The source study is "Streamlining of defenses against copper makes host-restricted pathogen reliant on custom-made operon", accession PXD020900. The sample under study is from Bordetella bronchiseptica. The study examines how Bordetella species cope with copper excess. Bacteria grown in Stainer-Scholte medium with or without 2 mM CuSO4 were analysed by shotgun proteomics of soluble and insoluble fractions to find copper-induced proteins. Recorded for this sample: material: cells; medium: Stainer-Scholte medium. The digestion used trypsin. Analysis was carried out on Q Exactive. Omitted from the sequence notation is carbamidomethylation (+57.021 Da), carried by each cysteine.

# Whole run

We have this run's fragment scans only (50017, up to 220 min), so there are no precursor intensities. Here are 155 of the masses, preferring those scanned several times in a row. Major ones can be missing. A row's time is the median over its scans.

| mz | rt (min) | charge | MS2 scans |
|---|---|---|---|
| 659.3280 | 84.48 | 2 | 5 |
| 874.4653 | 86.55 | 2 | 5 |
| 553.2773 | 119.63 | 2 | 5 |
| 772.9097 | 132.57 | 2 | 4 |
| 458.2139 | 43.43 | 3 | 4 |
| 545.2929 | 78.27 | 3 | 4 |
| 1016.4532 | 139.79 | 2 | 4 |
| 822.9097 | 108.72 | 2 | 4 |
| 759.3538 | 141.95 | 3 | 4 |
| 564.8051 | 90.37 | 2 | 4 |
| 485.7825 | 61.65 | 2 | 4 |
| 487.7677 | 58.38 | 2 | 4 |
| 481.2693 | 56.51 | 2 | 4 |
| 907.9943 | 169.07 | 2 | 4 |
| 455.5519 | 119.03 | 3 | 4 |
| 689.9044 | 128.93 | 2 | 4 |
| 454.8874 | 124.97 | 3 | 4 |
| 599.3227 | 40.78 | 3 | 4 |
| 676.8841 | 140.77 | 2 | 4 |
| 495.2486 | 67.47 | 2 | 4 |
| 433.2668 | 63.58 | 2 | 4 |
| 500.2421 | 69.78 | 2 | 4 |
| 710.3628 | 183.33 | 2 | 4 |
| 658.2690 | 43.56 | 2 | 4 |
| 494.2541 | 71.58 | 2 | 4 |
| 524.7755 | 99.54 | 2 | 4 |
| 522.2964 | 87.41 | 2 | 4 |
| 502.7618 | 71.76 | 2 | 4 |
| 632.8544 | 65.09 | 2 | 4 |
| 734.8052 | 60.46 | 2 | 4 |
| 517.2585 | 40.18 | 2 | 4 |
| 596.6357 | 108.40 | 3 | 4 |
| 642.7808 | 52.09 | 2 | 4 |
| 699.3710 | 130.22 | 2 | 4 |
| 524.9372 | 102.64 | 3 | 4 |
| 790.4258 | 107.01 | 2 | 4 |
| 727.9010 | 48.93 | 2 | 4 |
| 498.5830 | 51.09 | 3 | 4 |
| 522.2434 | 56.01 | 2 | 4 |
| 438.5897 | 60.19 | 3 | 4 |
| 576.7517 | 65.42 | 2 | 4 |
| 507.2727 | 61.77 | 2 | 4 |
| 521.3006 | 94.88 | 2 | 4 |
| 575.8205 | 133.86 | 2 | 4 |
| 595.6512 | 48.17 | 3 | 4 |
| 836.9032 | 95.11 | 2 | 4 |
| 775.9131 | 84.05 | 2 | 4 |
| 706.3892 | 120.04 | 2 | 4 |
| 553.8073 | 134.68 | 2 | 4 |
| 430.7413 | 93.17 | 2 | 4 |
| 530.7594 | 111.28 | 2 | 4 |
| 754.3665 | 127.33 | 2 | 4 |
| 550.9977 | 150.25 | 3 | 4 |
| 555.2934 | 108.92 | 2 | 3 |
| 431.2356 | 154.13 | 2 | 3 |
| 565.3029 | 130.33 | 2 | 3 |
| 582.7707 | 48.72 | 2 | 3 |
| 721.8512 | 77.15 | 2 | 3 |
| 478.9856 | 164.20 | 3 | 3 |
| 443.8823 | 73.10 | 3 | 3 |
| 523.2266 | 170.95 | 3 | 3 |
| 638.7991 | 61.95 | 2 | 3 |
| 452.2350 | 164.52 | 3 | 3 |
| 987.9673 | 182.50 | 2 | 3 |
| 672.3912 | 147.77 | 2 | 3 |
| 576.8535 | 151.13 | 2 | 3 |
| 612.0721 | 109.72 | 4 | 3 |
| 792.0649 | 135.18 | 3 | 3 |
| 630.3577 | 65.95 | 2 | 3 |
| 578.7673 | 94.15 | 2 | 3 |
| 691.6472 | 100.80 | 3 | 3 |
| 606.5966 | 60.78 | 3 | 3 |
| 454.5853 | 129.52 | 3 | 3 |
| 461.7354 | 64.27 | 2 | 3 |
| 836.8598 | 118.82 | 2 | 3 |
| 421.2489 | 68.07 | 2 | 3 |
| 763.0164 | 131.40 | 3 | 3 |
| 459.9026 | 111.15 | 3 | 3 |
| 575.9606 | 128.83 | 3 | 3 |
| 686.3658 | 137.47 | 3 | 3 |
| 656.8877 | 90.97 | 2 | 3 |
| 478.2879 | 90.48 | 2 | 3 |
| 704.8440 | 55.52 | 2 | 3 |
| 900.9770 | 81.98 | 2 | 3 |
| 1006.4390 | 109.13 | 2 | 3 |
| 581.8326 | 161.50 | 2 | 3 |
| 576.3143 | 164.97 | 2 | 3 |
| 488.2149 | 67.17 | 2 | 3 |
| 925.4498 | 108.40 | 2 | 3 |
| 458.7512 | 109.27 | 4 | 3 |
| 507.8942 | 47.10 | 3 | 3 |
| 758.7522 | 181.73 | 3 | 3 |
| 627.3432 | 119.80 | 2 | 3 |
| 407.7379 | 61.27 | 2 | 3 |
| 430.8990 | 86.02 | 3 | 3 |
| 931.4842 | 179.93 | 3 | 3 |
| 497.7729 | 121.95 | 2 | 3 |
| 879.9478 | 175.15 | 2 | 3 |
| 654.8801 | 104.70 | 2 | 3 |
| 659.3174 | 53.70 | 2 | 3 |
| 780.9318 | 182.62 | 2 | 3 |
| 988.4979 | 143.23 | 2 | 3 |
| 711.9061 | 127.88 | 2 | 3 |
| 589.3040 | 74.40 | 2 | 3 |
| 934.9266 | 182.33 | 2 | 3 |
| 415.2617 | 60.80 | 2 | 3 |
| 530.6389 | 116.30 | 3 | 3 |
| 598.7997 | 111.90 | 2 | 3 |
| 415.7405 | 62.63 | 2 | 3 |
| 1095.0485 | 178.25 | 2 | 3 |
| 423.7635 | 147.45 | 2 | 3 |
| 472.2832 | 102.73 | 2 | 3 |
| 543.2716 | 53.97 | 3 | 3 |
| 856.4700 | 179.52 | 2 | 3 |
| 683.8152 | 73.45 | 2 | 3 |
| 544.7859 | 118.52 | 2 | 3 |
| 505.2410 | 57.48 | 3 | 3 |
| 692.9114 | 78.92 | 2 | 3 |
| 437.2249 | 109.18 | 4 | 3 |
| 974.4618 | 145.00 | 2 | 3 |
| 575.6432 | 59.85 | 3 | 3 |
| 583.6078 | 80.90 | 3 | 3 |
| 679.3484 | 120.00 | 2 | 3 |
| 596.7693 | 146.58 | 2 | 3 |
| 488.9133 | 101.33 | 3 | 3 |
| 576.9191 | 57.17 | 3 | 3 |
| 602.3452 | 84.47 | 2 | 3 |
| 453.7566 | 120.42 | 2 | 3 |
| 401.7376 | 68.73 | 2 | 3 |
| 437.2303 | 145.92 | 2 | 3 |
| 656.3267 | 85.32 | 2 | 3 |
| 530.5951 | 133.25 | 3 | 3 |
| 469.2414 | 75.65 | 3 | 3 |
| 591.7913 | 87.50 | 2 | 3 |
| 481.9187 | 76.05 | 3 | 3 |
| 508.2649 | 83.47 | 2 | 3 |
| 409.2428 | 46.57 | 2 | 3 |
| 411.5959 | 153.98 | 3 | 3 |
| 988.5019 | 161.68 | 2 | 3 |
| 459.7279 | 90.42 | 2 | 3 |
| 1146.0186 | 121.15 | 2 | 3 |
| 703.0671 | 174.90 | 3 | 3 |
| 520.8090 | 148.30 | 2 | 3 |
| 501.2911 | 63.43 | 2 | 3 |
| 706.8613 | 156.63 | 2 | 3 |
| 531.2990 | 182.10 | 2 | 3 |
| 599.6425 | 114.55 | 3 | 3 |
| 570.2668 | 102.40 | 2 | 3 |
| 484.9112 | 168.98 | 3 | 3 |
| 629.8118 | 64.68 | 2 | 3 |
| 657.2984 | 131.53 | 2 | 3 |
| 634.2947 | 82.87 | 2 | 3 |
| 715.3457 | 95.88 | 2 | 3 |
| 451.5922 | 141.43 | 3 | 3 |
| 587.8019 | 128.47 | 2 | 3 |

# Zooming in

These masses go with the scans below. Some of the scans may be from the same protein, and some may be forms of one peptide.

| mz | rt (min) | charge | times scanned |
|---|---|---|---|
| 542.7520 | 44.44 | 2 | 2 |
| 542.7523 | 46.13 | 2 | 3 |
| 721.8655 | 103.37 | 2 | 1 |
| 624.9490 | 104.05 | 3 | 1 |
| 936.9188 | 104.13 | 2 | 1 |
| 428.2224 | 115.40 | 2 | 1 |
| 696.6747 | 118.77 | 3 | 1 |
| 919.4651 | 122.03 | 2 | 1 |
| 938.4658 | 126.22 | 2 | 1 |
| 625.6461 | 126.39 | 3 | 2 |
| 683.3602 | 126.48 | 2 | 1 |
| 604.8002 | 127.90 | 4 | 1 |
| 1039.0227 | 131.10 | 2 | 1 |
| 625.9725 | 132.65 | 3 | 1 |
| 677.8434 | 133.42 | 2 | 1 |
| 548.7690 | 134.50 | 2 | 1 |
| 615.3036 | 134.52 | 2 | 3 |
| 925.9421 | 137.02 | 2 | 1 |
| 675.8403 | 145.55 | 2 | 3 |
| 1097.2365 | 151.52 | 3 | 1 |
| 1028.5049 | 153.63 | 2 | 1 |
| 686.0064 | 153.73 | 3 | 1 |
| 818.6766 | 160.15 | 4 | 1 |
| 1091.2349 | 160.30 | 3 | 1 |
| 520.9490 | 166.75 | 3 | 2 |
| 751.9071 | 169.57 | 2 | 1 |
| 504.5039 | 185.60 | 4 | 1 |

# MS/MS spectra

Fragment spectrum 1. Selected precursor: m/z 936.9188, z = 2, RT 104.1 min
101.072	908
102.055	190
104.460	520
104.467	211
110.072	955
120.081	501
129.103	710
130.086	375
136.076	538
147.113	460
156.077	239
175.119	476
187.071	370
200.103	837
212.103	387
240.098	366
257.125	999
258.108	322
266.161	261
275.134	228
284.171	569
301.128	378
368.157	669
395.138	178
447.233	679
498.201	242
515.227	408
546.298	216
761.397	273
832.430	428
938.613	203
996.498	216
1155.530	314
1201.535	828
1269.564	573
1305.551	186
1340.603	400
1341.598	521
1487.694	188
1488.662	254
Ion assignments: 147.113 y1 +K; 284.171 y2 +H; 447.233 y3 +Y; 546.298 y4 +V; 761.397 y6 +TN; 832.430 y7 +A; 1155.530 y9 +CY; 1269.564 y10 +N; 1340.603 y11 +A; 187.071 b2 +EG; 258.108 b3 +A; 129.103 y1-H2O; 130.086 y1-NH3; 266.161 y2-H2O; 240.098 b3-H2O; 368.157 b4-H2O; 515.227 b5-H2O; 102.055 a1; 200.103 internal AQ; 257.125 internal GAQ; 301.128 internal YH; 395.138 internal CYA; 101.072 immonium Q; 110.072 immonium H; 120.081 immonium F; 136.076 immonium Y; 1341.598 y11 M+1
Proposed sequence: EGAQFANCYATNVYHK (0.99)
Protein: SnoaL-like domain protein (L490_3805, A0ABR4RDG4)

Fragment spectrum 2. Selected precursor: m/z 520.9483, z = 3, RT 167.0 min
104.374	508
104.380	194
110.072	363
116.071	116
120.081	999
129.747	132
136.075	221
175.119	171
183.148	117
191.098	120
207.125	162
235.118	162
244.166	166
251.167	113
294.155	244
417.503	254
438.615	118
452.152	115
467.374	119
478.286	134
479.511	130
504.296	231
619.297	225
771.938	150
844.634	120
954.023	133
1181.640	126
Ion assignments: 244.166 y2 +PK; 478.286 y4 +PH; 294.155 b3 +HGV; 504.296 b5 +PI; 110.072 immonium H; 120.081 immonium F
Proposed sequence: HGVPIIDGFFPHPK (0.90)
Protein: C-methyltransferase (BB0127, A0A0H3LNL7)

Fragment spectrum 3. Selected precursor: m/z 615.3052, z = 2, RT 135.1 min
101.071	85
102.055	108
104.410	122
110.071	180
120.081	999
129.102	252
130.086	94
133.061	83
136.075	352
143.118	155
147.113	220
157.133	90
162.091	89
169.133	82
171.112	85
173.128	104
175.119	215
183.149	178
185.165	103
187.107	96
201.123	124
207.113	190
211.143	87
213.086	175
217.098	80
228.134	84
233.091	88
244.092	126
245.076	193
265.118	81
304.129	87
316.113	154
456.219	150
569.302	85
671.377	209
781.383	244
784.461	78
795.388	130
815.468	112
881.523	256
Ion assignments: 147.113 y1 +K; 795.388 y6; 129.102 y1-H2O; 130.086 y1-NH3; 217.098 b2-H2O; 304.129 b3-H2O; 207.113 a2; 102.055 immonium E; 120.081 immonium F; 136.075 immonium Y
Proposed sequence: FSSILNEYEK (0.60); alternatively something unlisted (0.40)
Protein: Protein HflK (hflK, A0ABR4RBU8), if the peptide is right

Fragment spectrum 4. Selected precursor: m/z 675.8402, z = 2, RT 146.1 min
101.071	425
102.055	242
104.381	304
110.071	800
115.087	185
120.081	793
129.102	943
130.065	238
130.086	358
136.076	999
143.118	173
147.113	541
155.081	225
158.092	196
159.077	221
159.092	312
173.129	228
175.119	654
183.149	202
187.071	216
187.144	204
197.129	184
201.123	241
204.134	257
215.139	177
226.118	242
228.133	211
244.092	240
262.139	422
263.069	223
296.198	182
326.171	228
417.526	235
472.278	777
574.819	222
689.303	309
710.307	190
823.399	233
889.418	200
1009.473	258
Ion assignments: 147.113 y1 +K; 262.139 y2 +D; 472.278 y4 +PL; 129.102 y1-H2O; 130.086 y1-NH3; 326.171 internal PLD; 136.076 immonium Y
Proposed sequence: GGNNM[Oxidation]LYLPLDK (0.90)
Protein: Protein HflK (hflK, A0ABR4RBU8)

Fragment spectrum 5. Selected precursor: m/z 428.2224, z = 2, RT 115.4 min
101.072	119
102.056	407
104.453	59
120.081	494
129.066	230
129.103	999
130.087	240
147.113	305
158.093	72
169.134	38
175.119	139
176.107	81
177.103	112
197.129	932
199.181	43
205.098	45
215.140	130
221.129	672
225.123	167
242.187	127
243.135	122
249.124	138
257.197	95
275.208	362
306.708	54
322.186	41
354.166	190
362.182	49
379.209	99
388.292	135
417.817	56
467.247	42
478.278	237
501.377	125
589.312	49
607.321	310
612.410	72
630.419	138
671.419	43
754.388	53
Ion assignments: 175.119 y1 +R; 322.186 y2 +F; 379.209 y3 +G; 478.278 y4 +V; 607.321 y5 +E; 754.388 y6 +F; 249.124 b2 +TF; 158.093 y1-NH3; 362.182 y3-NH3; 589.312 y5-H2O; 221.129 a2; 102.056 immonium E; 120.081 immonium F
Proposed sequence: TFEVGFR (0.99)
Protein: Protein HflK (hflK, A0ABR4RBU8)

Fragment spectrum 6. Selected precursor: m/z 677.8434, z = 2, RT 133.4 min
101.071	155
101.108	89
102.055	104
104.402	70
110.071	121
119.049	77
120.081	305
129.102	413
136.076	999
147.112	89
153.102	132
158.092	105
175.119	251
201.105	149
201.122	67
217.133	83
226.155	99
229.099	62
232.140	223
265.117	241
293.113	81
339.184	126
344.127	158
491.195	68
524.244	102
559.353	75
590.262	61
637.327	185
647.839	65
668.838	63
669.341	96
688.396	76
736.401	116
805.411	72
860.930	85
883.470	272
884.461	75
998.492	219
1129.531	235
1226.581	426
Ion assignments: 175.119 y1 +R; 232.140 y2 +G; 524.244 y4 +YE; 637.327 y5 +L; 736.401 y6 +V; 883.470 y7 +F; 998.492 y8 +D; 1129.531 y9 +M; 1226.581 y10 +P; 226.155 b2 +KP; 158.092 y1-NH3; 339.184 b3-H2O; 101.108 a1; 668.838 precursor-H2O 2+; 201.105 internal PM-CO; 229.099 internal PM; 265.117 internal YE-CO; 293.113 internal YE; 344.127 internal PMD; 491.195 internal PMDF; 590.262 internal PMDFV; 102.055 immonium E; 120.081 immonium F; 136.076 immonium Y; 669.341 precursor-H2O 2+ M+1
Proposed sequence: KPMDFVLYEGR (0.99)
Protein: Protein HflK (hflK, A0ABR4RBU8)

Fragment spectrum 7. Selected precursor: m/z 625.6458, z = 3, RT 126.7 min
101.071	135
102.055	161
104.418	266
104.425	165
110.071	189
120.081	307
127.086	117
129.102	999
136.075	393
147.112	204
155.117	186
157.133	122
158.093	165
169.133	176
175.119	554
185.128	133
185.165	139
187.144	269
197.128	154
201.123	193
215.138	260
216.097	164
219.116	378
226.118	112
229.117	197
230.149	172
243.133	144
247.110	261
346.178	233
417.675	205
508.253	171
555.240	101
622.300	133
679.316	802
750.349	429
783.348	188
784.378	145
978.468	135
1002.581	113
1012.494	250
Ion assignments: 175.119 y1 +R; 226.118 y3 2+ +FE; 508.253 y4 +G; 622.300 y5 +N; 679.316 y6 +G; 750.349 y7 +A; 978.468 y9 +DL; 230.149 b2 +TK; 784.378 b7; 1012.494 b9 +ID; 158.093 y1-NH3; 555.240 internal PVNDE; 102.055 immonium E; 120.081 immonium F
Proposed sequence: TKPVNDEIDLAGNGFER (0.99)
Protein: C-methyltransferase (BB0127, A0A0H3LNL7)

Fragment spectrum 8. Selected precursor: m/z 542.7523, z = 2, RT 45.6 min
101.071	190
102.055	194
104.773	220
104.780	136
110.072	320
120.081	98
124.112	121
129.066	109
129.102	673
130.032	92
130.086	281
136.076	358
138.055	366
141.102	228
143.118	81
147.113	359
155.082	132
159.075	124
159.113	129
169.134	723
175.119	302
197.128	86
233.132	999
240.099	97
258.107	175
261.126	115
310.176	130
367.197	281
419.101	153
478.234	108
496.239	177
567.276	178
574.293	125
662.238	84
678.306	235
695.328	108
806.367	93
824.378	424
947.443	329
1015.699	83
Ion assignments: 147.113 y1 +K; 310.176 y2 +Y; 367.197 y3 +G; 496.239 y4 +E; 567.276 y5 +A; 695.328 y6 +Q; 824.378 y7 +E; 261.126 b2 +M[Oxidation]I; 129.102 y1-H2O; 130.086 y1-NH3; 478.234 y4-H2O; 678.306 y6-NH3; 806.367 y7-H2O; 197.128 b2-CH4SO; 233.132 a2; 240.099 internal EQ-H2O; 258.107 internal EQ; 101.071 immonium Q; 102.055 immonium E; 136.076 immonium Y
Proposed sequence: M[Oxidation]IEQAEGYK (0.99)
Protein: Protein HflK (hflK, A0ABR4RBU8)

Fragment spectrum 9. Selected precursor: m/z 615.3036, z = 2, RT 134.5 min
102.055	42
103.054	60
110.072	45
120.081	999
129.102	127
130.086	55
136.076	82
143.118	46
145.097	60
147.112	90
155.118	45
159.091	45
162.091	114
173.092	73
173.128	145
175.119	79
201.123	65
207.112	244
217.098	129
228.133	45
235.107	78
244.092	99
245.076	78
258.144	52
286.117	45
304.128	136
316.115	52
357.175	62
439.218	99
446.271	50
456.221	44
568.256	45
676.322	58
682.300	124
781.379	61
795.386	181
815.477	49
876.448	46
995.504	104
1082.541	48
Ion assignments: 147.112 y1 +K; 439.218 y3 +YE; 568.256 y4 +E; 682.300 y5 +N; 795.386 y6 +L; 995.504 y8 +SI; 1082.541 y9 +S; 235.107 b2 +FS; 129.102 y1-H2O; 130.086 y1-NH3; 258.144 y2-H2O; 217.098 b2-H2O; 304.128 b3-H2O; 207.112 a2; 173.128 internal SI-CO; 201.123 internal SI; 228.133 internal LN; 244.092 internal NE; 357.175 internal LNE; 102.055 immonium E; 120.081 immonium F; 136.076 immonium Y
Proposed sequence: FSSILNEYEK (0.99)
Protein: Protein HflK (hflK, A0ABR4RBU8)

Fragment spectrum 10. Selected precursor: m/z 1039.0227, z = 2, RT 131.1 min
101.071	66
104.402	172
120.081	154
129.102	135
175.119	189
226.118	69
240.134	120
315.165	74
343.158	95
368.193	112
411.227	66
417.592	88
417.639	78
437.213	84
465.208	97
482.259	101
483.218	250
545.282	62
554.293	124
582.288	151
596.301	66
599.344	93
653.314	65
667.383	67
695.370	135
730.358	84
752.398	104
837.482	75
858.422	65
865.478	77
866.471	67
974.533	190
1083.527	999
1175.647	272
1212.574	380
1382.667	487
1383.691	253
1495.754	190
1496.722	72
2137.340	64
Ion assignments: 175.119 y1 +R; 545.282 y5; 730.358 y7 +GQ; 858.422 y8 +Q; 1083.527 y11 +PGA; 1212.574 y12 +E; 1382.667 y14 +GI; 1495.754 y15 +L; 240.134 b2 +[Gln->pyro-Glu]-QK; 368.193 b4 +GA; 483.218 b5 +D; 582.288 b6 +V; 695.370 b7 +L; 752.398 b8 +G; 865.478 b9 +I; 465.208 b5-H2O; 554.293 a6; 837.482 a9; 226.118 internal PGA; 343.158 internal GADV; 101.071 immonium Q
Proposed sequence: [Gln->pyro-Glu]-QKGADVLGIEPGAQGQGGQQR (0.99)
Protein: C-methyltransferase (BB0127, A0A0H3LNL7)

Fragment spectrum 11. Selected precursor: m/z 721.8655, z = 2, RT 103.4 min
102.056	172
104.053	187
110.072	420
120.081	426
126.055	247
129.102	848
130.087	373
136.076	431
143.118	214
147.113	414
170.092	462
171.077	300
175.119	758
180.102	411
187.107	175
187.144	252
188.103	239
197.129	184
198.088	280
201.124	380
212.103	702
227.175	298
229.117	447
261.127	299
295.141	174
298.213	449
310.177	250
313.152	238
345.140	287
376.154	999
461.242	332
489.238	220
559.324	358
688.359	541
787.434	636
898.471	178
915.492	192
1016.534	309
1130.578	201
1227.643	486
Ion assignments: 175.119 y1 +R; 559.324 y5; 688.359 y6 +E; 787.434 y7 +V; 915.492 y8 +Q; 1016.534 y9 +T; 1130.578 y10 +N; 1227.643 y11 +P; 313.152 b3 +QSP; 898.471 y8-NH3; 198.088 b2-H2O; 295.141 b3-H2O; 188.103 a2; 102.056 immonium E
Proposed sequence: QSPNTQVEAALER (0.99)
Protein: C-methyltransferase (BB0127, A0A0H3LNL7)

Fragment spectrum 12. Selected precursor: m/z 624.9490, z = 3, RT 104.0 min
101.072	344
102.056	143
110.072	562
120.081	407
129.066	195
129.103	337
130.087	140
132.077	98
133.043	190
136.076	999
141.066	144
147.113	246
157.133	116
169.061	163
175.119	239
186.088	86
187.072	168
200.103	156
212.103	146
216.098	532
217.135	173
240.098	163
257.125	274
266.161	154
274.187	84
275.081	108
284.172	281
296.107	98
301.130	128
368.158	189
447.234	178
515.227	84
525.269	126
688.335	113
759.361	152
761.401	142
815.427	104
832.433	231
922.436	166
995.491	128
Same neutral mass as scan 1, in a different charge state and at about the same time. Shared peaks include that scan's b2, y1, y2, y3, y6 and y7.
Ion assignments: 147.113 y1 +K; 284.172 y2 +H; 447.234 y3 +Y; 761.401 y6 +TNV; 832.433 y7 +A; 995.491 y8 +Y; 187.072 b2 +EG; 129.103 y1-H2O; 130.087 y1-NH3; 266.161 y2-H2O; 169.061 b2-H2O; 240.098 b3-H2O; 368.158 b4-H2O; 515.227 b5-H2O; 102.056 a1; 129.066 internal GA; 186.088 internal AN; 200.103 internal AQ; 216.098 internal TN; 257.125 internal GAQ; 275.081 internal NC; 301.130 internal YH; 101.072 immonium Q; 110.072 immonium H; 120.081 immonium F; 133.043 immonium C(cam); 136.076 immonium Y
Proposed sequence: EGAQFANCYATNVYHK (0.90)
Protein: SnoaL-like domain protein (L490_3805, A0ABR4RDG4)

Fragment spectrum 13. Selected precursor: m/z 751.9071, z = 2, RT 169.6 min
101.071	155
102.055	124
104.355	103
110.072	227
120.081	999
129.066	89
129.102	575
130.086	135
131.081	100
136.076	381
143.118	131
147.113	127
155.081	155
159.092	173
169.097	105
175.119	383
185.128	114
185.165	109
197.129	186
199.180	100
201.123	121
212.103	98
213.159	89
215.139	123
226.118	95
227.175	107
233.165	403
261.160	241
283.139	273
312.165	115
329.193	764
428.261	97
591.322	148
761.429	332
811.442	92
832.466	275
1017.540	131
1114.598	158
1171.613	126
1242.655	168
Ion assignments: 175.119 y1 +R; 329.193 y3 +PG; 428.261 y4 +V; 591.322 y5 +Y; 761.429 y7 +GI; 832.466 y8 +A; 1017.540 y10 +GQ; 1114.598 y11 +P; 1171.613 y12 +G; 1242.655 y13 +A; 261.160 b2 +FL; 312.165 y3-NH3; 233.165 a2; 129.066 internal AG; 155.081 internal GP; 185.128 internal LA; 197.129 internal VP; 212.103 internal GPG; 226.118 internal AGP; 283.139 internal PGQ; 101.071 immonium Q; 120.081 immonium F; 136.076 immonium Y
Proposed sequence: FLAGPGQAGIYVPGR (0.99)
Protein: C-methyltransferase (BB0127, A0A0H3LNL7)

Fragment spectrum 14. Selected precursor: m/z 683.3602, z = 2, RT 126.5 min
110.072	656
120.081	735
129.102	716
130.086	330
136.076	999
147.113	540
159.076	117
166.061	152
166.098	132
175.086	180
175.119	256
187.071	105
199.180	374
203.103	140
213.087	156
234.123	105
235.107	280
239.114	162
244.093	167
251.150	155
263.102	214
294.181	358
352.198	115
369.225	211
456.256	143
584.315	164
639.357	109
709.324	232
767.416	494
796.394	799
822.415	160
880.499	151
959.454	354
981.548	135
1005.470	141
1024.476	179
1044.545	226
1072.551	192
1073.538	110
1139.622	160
Ion assignments: 147.113 y1 +K; 294.181 y2 +F; 456.256 b4; 584.315 b6 +GA; 796.394 b8 +PD; 959.454 b9 +Y; 129.102 y1-H2O; 130.086 y1-NH3; 159.076 internal AD-CO; 187.071 internal AD; 213.087 internal PD; 244.093 internal ADG; 120.081 immonium F; 136.076 immonium Y
Proposed sequence: LRADGAPDYLFK (0.99)
Protein: Protein HflK (hflK, A0ABR4RBU8)

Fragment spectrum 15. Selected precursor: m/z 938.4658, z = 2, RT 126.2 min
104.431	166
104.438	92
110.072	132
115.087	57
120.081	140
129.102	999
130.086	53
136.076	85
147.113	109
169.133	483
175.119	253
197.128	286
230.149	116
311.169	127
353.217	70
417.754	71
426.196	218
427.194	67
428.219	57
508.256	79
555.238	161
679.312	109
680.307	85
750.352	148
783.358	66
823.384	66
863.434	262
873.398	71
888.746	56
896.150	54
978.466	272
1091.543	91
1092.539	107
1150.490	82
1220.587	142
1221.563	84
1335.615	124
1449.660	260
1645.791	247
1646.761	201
Ion assignments: 175.119 y1 +R; 508.256 y4 +GFE; 679.312 y6 +GN; 750.352 y7 +A; 863.434 y8 +L; 978.466 y9 +D; 1091.543 y10 +I; 1220.587 y11 +E; 1335.615 y12 +D; 1449.660 y13 +N; 1645.791 y15 +PV; 823.384 y15 2+; 230.149 b2 +TK; 311.169 internal PVN; 426.196 internal PVND; 555.238 internal PVNDE; 120.081 immonium F; 1092.539 y10 M+1
Proposed sequence: TKPVNDEIDLAGNGFER isolated at M+1 (0.99)
Protein: C-methyltransferase (BB0127, A0A0H3LNL7)

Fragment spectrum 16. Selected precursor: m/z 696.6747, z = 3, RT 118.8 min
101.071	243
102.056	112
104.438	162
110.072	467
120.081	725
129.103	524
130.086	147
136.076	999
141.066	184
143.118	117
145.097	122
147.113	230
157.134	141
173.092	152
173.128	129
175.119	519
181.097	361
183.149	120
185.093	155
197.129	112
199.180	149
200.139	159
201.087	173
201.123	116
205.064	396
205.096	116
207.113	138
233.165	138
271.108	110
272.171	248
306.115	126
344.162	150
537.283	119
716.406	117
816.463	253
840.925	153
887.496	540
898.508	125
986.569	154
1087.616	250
Ion assignments: 175.119 y1 +R; 716.406 y6; 840.925 y14 2+; 898.508 y8-CH4SO; 537.283 y9-H2O 2+; 181.097 b2-CH4SO; 344.162 b3-CH4SO; 101.071 immonium Q; 102.056 immonium E; 110.072 immonium H; 136.076 immonium Y
Proposed sequence: M[Oxidation]PYPIQNHEM[Oxidation]VNVSQLR (0.60); alternatively something unlisted (0.40)
Protein: Protein HflK (hflK, A0ABR4RBU8), if the peptide is right

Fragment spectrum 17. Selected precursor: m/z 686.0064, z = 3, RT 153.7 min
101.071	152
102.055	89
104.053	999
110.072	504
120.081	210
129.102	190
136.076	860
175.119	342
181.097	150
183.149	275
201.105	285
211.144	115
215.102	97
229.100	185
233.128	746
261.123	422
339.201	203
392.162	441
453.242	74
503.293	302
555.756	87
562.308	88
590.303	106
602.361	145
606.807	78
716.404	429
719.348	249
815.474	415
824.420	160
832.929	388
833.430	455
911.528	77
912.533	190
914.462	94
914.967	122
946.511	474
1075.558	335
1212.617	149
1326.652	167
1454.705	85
Ion assignments: 175.119 y1 +R; 503.293 y4 +SQL; 602.361 y5 +V; 716.404 y6 +N; 815.474 y7 +V; 946.511 y8 +M; 1075.558 y9 +E; 1212.617 y10 +H; 606.807 y10 2+; 1326.652 y11 +N; 1454.705 y12 +Q; 832.929 y14 2+ +PI; 914.462 y15 2+ +Y; 229.100 b2 +MP; 392.162 b3 +Y; 555.756 b9 2+; 719.348 y12-NH3 2+; 824.420 y14-NH3 2+; 201.105 a2; 183.149 internal PI-CO; 211.144 internal PI; 233.128 internal PY-CO; 261.123 internal PY; 339.201 internal PIQ; 453.242 internal PIQN; 590.303 internal PIQNH; 101.071 immonium Q; 102.055 immonium E; 104.053 immonium M; 110.072 immonium H; 136.076 immonium Y; 833.430 y14 2+ M+1; 914.967 y15 2+ M+1
Proposed sequence: MPYPIQNHEMVNVSQLR (0.99)
Protein: Protein HflK (hflK, A0ABR4RBU8)

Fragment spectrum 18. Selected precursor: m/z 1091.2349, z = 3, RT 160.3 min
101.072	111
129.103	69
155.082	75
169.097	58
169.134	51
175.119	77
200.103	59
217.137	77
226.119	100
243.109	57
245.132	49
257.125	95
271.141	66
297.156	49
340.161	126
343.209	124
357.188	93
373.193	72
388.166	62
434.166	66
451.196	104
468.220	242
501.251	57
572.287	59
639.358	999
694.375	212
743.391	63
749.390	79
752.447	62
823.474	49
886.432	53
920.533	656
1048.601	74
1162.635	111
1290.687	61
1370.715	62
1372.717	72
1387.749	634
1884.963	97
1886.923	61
Ion assignments: 175.119 y1 +R; 343.209 y3 +PA; 639.358 y6 +PQA; 752.447 y7 +I; 823.474 y8 +A; 920.533 y9 +P; 1048.601 y10 +Q; 1162.635 y11 +N; 1290.687 y13 +GA; 1387.749 y14 +P; 694.375 y14 2+; 245.132 b2 +IM; 373.193 b3 +Q; 501.251 b4 +Q; 572.287 b5 +A; 886.432 b18 2+; 1884.963 b19 +L; 1370.715 y14-NH3; 217.137 a2; 155.082 internal PG; 169.097 internal PA; 200.103 internal QA; 226.119 internal QP; 243.109 internal NQ; 257.125 internal QQ; 271.141 internal QAA; 297.156 internal QPA; 340.161 internal NQP; 388.166 internal MQQ; 468.220 internal PGANQ; 101.072 immonium Q
Proposed sequence: IMQQAAQDAGKPTSSSLGLPGANQPAIPQAPAR (0.90)
Protein: a variant or close relative of Protein HflK (hflK, A0ABR4RBU8)

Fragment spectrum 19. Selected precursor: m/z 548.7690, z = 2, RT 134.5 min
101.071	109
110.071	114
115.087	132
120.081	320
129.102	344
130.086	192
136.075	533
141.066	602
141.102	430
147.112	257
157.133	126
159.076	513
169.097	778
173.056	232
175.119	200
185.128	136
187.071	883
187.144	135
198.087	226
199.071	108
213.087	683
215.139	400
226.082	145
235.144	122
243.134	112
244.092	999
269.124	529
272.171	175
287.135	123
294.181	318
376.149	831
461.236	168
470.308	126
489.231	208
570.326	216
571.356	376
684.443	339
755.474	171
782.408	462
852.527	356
Compared with scan 14, the neutral mass is about 269.18 Da lighter. Shared peaks include scan 14's y1 and y2. Moved by the same mass: that scan's b4 to 187.071 (b2 here).
Ion assignments: 147.112 y1 +K; 294.181 y2 +F; 570.326 y4 +YL; 782.408 y6 +PD; 187.071 b2 +AD; 244.092 b3 +G; 129.102 y1-H2O; 130.086 y1-NH3; 226.082 b3-H2O; 159.076 a2; 376.149 internal PDY; 489.231 internal PDYL; 120.081 immonium F; 136.075 immonium Y
Proposed sequence: ADGAPDYLFK (0.99)
Protein: Protein HflK (hflK, A0ABR4RBU8)

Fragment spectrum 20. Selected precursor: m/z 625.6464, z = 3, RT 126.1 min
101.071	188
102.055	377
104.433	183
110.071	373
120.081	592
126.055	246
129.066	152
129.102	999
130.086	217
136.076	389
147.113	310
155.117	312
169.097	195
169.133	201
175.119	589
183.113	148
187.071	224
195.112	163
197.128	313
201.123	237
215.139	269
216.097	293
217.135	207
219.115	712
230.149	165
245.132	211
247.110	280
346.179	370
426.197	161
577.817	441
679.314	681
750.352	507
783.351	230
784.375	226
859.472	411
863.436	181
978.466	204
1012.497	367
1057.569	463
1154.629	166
The same precursor as scan 7. Recurring here: that scan's b2, b7, b9, y1, y6, y7 and y9.
Ion assignments: 175.119 y1 +R; 679.314 y6; 750.352 y7 +A; 863.436 y8 +L; 978.466 y9 +D; 230.149 b2 +TK; 784.375 b7; 1012.497 b9 +ID; 426.197 internal PVND; 102.055 immonium E; 120.081 immonium F
Proposed sequence: TKPVNDEIDLAGNGFER (0.90)
Protein: C-methyltransferase (BB0127, A0A0H3LNL7)

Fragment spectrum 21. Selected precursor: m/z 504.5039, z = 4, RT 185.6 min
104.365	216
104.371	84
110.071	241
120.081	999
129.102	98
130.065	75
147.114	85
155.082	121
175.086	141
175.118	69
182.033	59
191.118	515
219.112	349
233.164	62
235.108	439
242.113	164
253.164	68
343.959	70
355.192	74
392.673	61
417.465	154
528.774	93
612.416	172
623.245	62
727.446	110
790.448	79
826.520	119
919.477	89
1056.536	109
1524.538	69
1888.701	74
Ion assignments: 175.118 y1 +R; 790.448 y7; 919.477 y8 +E; 1056.536 y9 +H; 528.774 y9 2+; 235.108 a2; 110.071 immonium H; 120.081 immonium F
Proposed sequence: DFLDFIAHHETDLTGKR (0.80); alternatively something unlisted (0.20)
Protein: C-methyltransferase (BB0127, A0A0H3LNL7), if the peptide is right

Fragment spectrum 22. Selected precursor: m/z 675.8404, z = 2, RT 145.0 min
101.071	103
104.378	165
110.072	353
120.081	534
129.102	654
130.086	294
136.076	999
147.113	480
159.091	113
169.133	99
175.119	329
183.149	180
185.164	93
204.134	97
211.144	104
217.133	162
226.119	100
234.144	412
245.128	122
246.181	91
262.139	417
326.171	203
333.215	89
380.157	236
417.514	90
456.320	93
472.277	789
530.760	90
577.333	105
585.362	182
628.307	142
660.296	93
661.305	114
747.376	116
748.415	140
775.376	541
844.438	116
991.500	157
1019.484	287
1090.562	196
The same precursor as scan 4. The peaks in common include scan 4's y1, y2 and y4.
Ion assignments: 147.113 y1 +K; 262.139 y2 +D; 472.277 y4 +PL; 585.362 y5 +L; 129.102 y1-H2O; 130.086 y1-NH3; 326.171 internal PLD; 136.076 immonium Y
Proposed sequence: GGNNM[Oxidation]LYLPLDK (0.90)
Protein: Protein HflK (hflK, A0ABR4RBU8)
Apparently also in the isolation window: NRDELFPFVSK [z=2] - 234.144 y2; 333.215 y3; 577.333 y5; 628.307 b5; 775.376 b6

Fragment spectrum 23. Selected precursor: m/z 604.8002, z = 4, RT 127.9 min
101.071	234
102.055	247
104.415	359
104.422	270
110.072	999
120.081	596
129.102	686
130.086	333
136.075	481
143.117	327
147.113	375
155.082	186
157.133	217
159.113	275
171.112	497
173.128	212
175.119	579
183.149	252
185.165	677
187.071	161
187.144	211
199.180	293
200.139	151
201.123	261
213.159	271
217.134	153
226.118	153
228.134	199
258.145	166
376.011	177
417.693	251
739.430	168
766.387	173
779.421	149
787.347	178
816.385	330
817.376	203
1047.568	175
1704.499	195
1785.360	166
Ion assignments: nothing assigned
Proposed sequence: unknown

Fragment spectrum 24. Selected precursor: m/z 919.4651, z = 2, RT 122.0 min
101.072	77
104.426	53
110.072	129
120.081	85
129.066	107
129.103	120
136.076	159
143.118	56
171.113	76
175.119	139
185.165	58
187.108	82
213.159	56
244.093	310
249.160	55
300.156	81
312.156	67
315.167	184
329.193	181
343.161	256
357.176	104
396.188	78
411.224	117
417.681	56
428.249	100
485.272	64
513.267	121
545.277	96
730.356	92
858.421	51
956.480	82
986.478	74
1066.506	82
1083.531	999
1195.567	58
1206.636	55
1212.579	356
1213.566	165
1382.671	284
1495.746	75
Compared with scan 10, this peptide measures about 239.12 Da lighter. The peaks in common include that scan's y1, y5, y7, y8, y11, y12 and y14.
Ion assignments: 175.119 y1 +R; 545.277 y5; 730.356 y7 +GQ; 858.421 y8 +Q; 986.478 y10 +GA; 1083.531 y11 +P; 1212.579 y12 +E; 1382.671 y14 +GI; 129.066 b2 +GA; 244.093 b3 +D; 343.161 b4 +V; 513.267 b6 +LG; 1066.506 y11-NH3; 101.072 a2; 315.167 a4; 485.272 a6; 143.118 internal LG-CO; 171.113 internal LG; 185.165 internal VL-CO; 213.159 internal VL; 300.156 internal GIE
Proposed sequence: GADVLGIEPGAQGQGGQQR (0.99)
Protein: C-methyltransferase (BB0127, A0A0H3LNL7)

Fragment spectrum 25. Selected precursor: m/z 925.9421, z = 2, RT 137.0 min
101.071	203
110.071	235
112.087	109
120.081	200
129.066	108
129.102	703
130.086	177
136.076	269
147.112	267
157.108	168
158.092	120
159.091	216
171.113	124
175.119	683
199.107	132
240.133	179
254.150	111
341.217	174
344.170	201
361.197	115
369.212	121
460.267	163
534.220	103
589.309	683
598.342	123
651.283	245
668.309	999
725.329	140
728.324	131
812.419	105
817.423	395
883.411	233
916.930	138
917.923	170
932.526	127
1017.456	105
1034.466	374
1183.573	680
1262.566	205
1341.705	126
Ion assignments: 175.119 y1 +R; 361.197 y2 +W; 460.267 y3 +V; 589.309 y4 +E; 817.423 y6 +LD; 1183.573 y10; 668.309 b7; 725.329 b8 +G; 1034.466 b11 +PPD; 1262.566 b13 +LD; 157.108 y1-H2O; 158.092 y1-NH3; 344.170 y2-NH3; 651.283 b7-NH3; 916.930 precursor-H2O 2+; 101.071 immonium Q; 112.087 immonium R-NH3; 159.091 immonium W
Proposed sequence: RPQGGGDGPPDLDEVWR (0.90)
Protein: Protein HflK (hflK, A0ABR4RBU8)

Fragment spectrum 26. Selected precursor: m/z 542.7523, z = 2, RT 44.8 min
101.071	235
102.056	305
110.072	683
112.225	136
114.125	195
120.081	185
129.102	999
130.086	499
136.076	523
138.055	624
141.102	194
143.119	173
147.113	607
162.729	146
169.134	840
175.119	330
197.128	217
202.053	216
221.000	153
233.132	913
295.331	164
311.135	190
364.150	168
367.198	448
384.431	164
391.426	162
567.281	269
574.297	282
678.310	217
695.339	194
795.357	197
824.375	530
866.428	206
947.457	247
Same precursor as scan 8. Recurring here: that scan's y1, y3, y5, y6 and y7.
Ion assignments: 147.113 y1 +K; 367.198 y3 +GY; 567.281 y5 +AE; 695.339 y6 +Q; 824.375 y7 +E; 129.102 y1-H2O; 130.086 y1-NH3; 678.310 y6-NH3; 197.128 b2-CH4SO; 233.132 a2; 101.071 immonium Q; 102.056 immonium E; 136.076 immonium Y
Proposed sequence: M[Oxidation]IEQAEGYK (0.99)
Protein: Protein HflK (hflK, A0ABR4RBU8)

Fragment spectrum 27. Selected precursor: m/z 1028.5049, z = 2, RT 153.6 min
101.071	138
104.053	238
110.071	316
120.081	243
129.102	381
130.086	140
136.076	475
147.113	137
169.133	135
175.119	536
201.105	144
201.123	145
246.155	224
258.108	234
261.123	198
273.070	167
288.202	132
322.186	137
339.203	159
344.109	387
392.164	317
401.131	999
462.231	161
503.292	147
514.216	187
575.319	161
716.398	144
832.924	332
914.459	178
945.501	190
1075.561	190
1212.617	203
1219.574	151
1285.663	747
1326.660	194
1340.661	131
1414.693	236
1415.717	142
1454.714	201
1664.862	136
Same neutral mass as scan 17, at another charge and at about the same time. Recurring here: that scan's y4, y6, y9, y10, y11, y12, y14 2+ and y15 2+.
Ion assignments: 175.119 y1 +R; 288.202 y2 +L; 503.292 y4 +SQ; 716.398 y6 +NV; 1075.561 y9 +EMV; 1212.617 y10 +H; 1326.660 y11 +N; 1454.714 y12 +Q; 1664.862 y14 +PI; 832.924 y14 2+; 914.459 y15 2+ +Y; 392.164 b3 +MPY; 201.105 a2; 339.203 internal PIQ; 101.071 immonium Q; 104.053 immonium M; 110.071 immonium H; 136.076 immonium Y
Proposed sequence: MPYPIQNHEMVNVSQLR (0.99)
Protein: Protein HflK (hflK, A0ABR4RBU8)

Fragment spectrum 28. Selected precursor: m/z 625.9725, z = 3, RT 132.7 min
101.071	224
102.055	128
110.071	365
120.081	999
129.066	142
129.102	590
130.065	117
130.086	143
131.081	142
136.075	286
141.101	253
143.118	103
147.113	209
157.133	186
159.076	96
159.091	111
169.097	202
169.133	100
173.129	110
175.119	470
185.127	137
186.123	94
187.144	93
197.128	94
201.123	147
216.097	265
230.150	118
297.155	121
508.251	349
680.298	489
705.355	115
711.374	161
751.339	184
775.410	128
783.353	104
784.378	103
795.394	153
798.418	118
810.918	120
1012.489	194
Relative to scan 20, this peptide measures about 0.98 Da heavier. The peaks in common include scan 20's b2, b7, b9 and y1. Shifted by that mass: scan 20's y6 to 680.298, y7 to 751.339.
Ion assignments: 175.119 y1 +R; 508.251 y4 +GFE; 680.298 y6 +GN[Deamidated]; 751.339 y7 +A; 230.150 b2 +TK; 784.378 b7; 1012.489 b9 +ID; 102.055 immonium E; 120.081 immonium F
Proposed sequence: TKPVNDEIDLAGN[Deamidated]GFER (0.90)
Protein: C-methyltransferase (BB0127, A0A0H3LNL7)

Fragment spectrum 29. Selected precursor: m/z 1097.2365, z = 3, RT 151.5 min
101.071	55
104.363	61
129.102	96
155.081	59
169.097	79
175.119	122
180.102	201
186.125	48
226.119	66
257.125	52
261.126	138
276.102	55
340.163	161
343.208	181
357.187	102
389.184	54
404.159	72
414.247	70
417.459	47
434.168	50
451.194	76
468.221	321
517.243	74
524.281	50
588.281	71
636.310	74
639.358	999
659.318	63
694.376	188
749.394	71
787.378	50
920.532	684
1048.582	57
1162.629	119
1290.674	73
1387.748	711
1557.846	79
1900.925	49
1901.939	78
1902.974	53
Ion assignments: 175.119 y1 +R; 343.208 y3 +PA; 414.247 y4 +A; 639.358 y6 +PQ; 920.532 y9 +PAI; 1048.582 y10 +Q; 1162.629 y11 +N; 1290.674 y13 +GA; 1387.748 y14 +P; 694.376 y14 2+; 1557.846 y16 +GL; 261.126 b2 +IM[Oxidation]; 389.184 b3 +Q; 517.243 b4 +Q; 588.281 b5 +A; 659.318 b6 +A; 787.378 b7 +Q; 1900.925 b19; 524.281 b5-CH4SO; 155.081 internal PG; 169.097 internal PA; 186.125 internal GK; 226.119 internal QP; 257.125 internal QQ; 276.102 internal M[Oxidation]Q; 340.163 internal NQP; 404.159 internal M[Oxidation]QQ; 468.221 internal PGANQ; 101.071 immonium Q; 1901.939 b19 M+1
Proposed sequence: IM[Oxidation]QQAAQDAGKPTSSSLGLPGANQPAIPQAPAR isolated at M+2 (0.99)
Protein: a variant or close relative of Protein HflK (hflK, A0ABR4RBU8)

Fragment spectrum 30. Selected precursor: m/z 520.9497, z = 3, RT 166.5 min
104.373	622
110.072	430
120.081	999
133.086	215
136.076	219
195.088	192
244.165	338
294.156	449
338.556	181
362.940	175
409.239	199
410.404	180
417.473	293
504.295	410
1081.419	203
Same precursor as scan 2. Recurring here: scan 2's b3, b5 and y2.
Ion assignments: 244.165 y2 +PK; 195.088 b2 +HG; 294.156 b3 +V; 504.295 b5 +PI; 110.072 immonium H; 120.081 immonium F
Proposed sequence: HGVPIIDGFFPHPK (0.90)
Protein: C-methyltransferase (BB0127, A0A0H3LNL7)

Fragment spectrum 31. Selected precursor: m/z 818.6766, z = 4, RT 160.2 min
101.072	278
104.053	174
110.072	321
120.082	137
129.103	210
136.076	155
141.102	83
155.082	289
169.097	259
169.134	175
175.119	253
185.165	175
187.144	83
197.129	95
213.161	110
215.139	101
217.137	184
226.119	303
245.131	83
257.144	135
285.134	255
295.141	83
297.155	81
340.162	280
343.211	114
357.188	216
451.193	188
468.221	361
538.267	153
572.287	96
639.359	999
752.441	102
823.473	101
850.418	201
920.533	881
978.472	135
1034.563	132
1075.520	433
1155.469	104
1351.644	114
The same neutral mass as scan 18, at another charge and at about the same time. Recurring here: scan 18's b2, b5, y1, y3, y6, y7, y8 and y9.
Ion assignments: 175.119 y1 +R; 343.211 y3 +PA; 639.359 y6 +PQA; 752.441 y7 +I; 823.473 y8 +A; 920.533 y9 +P; 245.131 b2 +IM; 572.287 b5 +QQA; 217.137 a2; 226.119 internal PGA; 297.155 internal QPA; 340.162 internal NQP; 468.221 internal PGANQ; 101.072 immonium Q; 104.053 immonium M
Proposed sequence: IMQQAAQDAGKPTSSSLGLPGANQPAIPQAPAR (0.90)
Protein: a variant or close relative of Protein HflK (hflK, A0ABR4RBU8)

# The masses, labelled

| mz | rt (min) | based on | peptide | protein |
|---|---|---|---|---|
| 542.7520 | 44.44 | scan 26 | M[Oxidation]IEQAEGYK | hflK |
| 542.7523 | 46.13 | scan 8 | M[Oxidation]IEQAEGYK | hflK |
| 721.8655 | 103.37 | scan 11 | QSPNTQVEAALER | C-methyltransferase (A0A0H3LNL7) |
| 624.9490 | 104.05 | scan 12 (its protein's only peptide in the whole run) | EGAQFANCYATNVYHK | SnoaL-like domain protein (A0ABR4RDG4) (rests on one peptide) |
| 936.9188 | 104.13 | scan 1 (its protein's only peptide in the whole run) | EGAQFANCYATNVYHK | SnoaL-like domain protein (A0ABR4RDG4) (rests on one peptide) |
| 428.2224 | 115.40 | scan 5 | TFEVGFR | hflK |
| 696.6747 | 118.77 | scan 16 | M[Oxidation]PYPIQNHEM[Oxidation]VNVSQLR (uncertain) | hflK, if the peptide is right |
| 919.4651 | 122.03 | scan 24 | GADVLGIEPGAQGQGGQQR | C-methyltransferase (A0A0H3LNL7) |
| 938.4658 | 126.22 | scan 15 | TKPVNDEIDLAGNGFER isolated at M+1 | C-methyltransferase (A0A0H3LNL7) |
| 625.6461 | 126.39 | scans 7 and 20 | TKPVNDEIDLAGNGFER | C-methyltransferase (A0A0H3LNL7) |
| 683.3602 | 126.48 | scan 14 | LRADGAPDYLFK | hflK |
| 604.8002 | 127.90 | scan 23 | unlabelled | - |
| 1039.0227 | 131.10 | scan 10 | [Gln->pyro-Glu]-QKGADVLGIEPGAQGQGGQQR | C-methyltransferase (A0A0H3LNL7) |
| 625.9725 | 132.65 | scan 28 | TKPVNDEIDLAGN[Deamidated]GFER | C-methyltransferase (A0A0H3LNL7) |
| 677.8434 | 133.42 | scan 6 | KPMDFVLYEGR | hflK |
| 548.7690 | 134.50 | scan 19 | ADGAPDYLFK | hflK |
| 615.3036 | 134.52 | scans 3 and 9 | FSSILNEYEK | hflK |
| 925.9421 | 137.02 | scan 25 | RPQGGGDGPPDLDEVWR | hflK |
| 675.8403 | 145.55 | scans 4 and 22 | GGNNM[Oxidation]LYLPLDK | hflK |
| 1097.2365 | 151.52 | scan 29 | IM[Oxidation]QQAAQDAGKPTSSSLGLPGANQPAIPQAPAR isolated at M+2 | a variant or close relative of hflK |
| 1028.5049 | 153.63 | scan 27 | MPYPIQNHEMVNVSQLR | hflK |
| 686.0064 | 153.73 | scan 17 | MPYPIQNHEMVNVSQLR | hflK |
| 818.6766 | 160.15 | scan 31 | IMQQAAQDAGKPTSSSLGLPGANQPAIPQAPAR | a variant or close relative of hflK |
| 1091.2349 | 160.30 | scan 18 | IMQQAAQDAGKPTSSSLGLPGANQPAIPQAPAR | a variant or close relative of hflK |
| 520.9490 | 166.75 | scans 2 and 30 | HGVPIIDGFFPHPK | C-methyltransferase (A0A0H3LNL7) |
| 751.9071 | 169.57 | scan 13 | FLAGPGQAGIYVPGR | C-methyltransferase (A0A0H3LNL7) |
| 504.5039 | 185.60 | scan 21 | DFLDFIAHHETDLTGKR (uncertain) | C-methyltransferase (A0A0H3LNL7), if the peptide is right |

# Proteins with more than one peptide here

- Scans 2, 7, 10, 11, 13, 15, 20, 24, 28 and 30: 6 peptides of C-methyltransferase (BB0127, A0A0H3LNL7). These scans cover residues 49-61, 118-152, 254-270 and 285-299 of its 387 residues. Scan 21 may belong here too.
- Scans 4, 5, 6, 8, 9, 14, 17, 18, 19, 22, 25, 26, 27, 29 and 31: 10 peptides of Protein HflK (hflK, A0ABR4RBU8) or of its close relatives. Scans 3 and 16 may belong here too.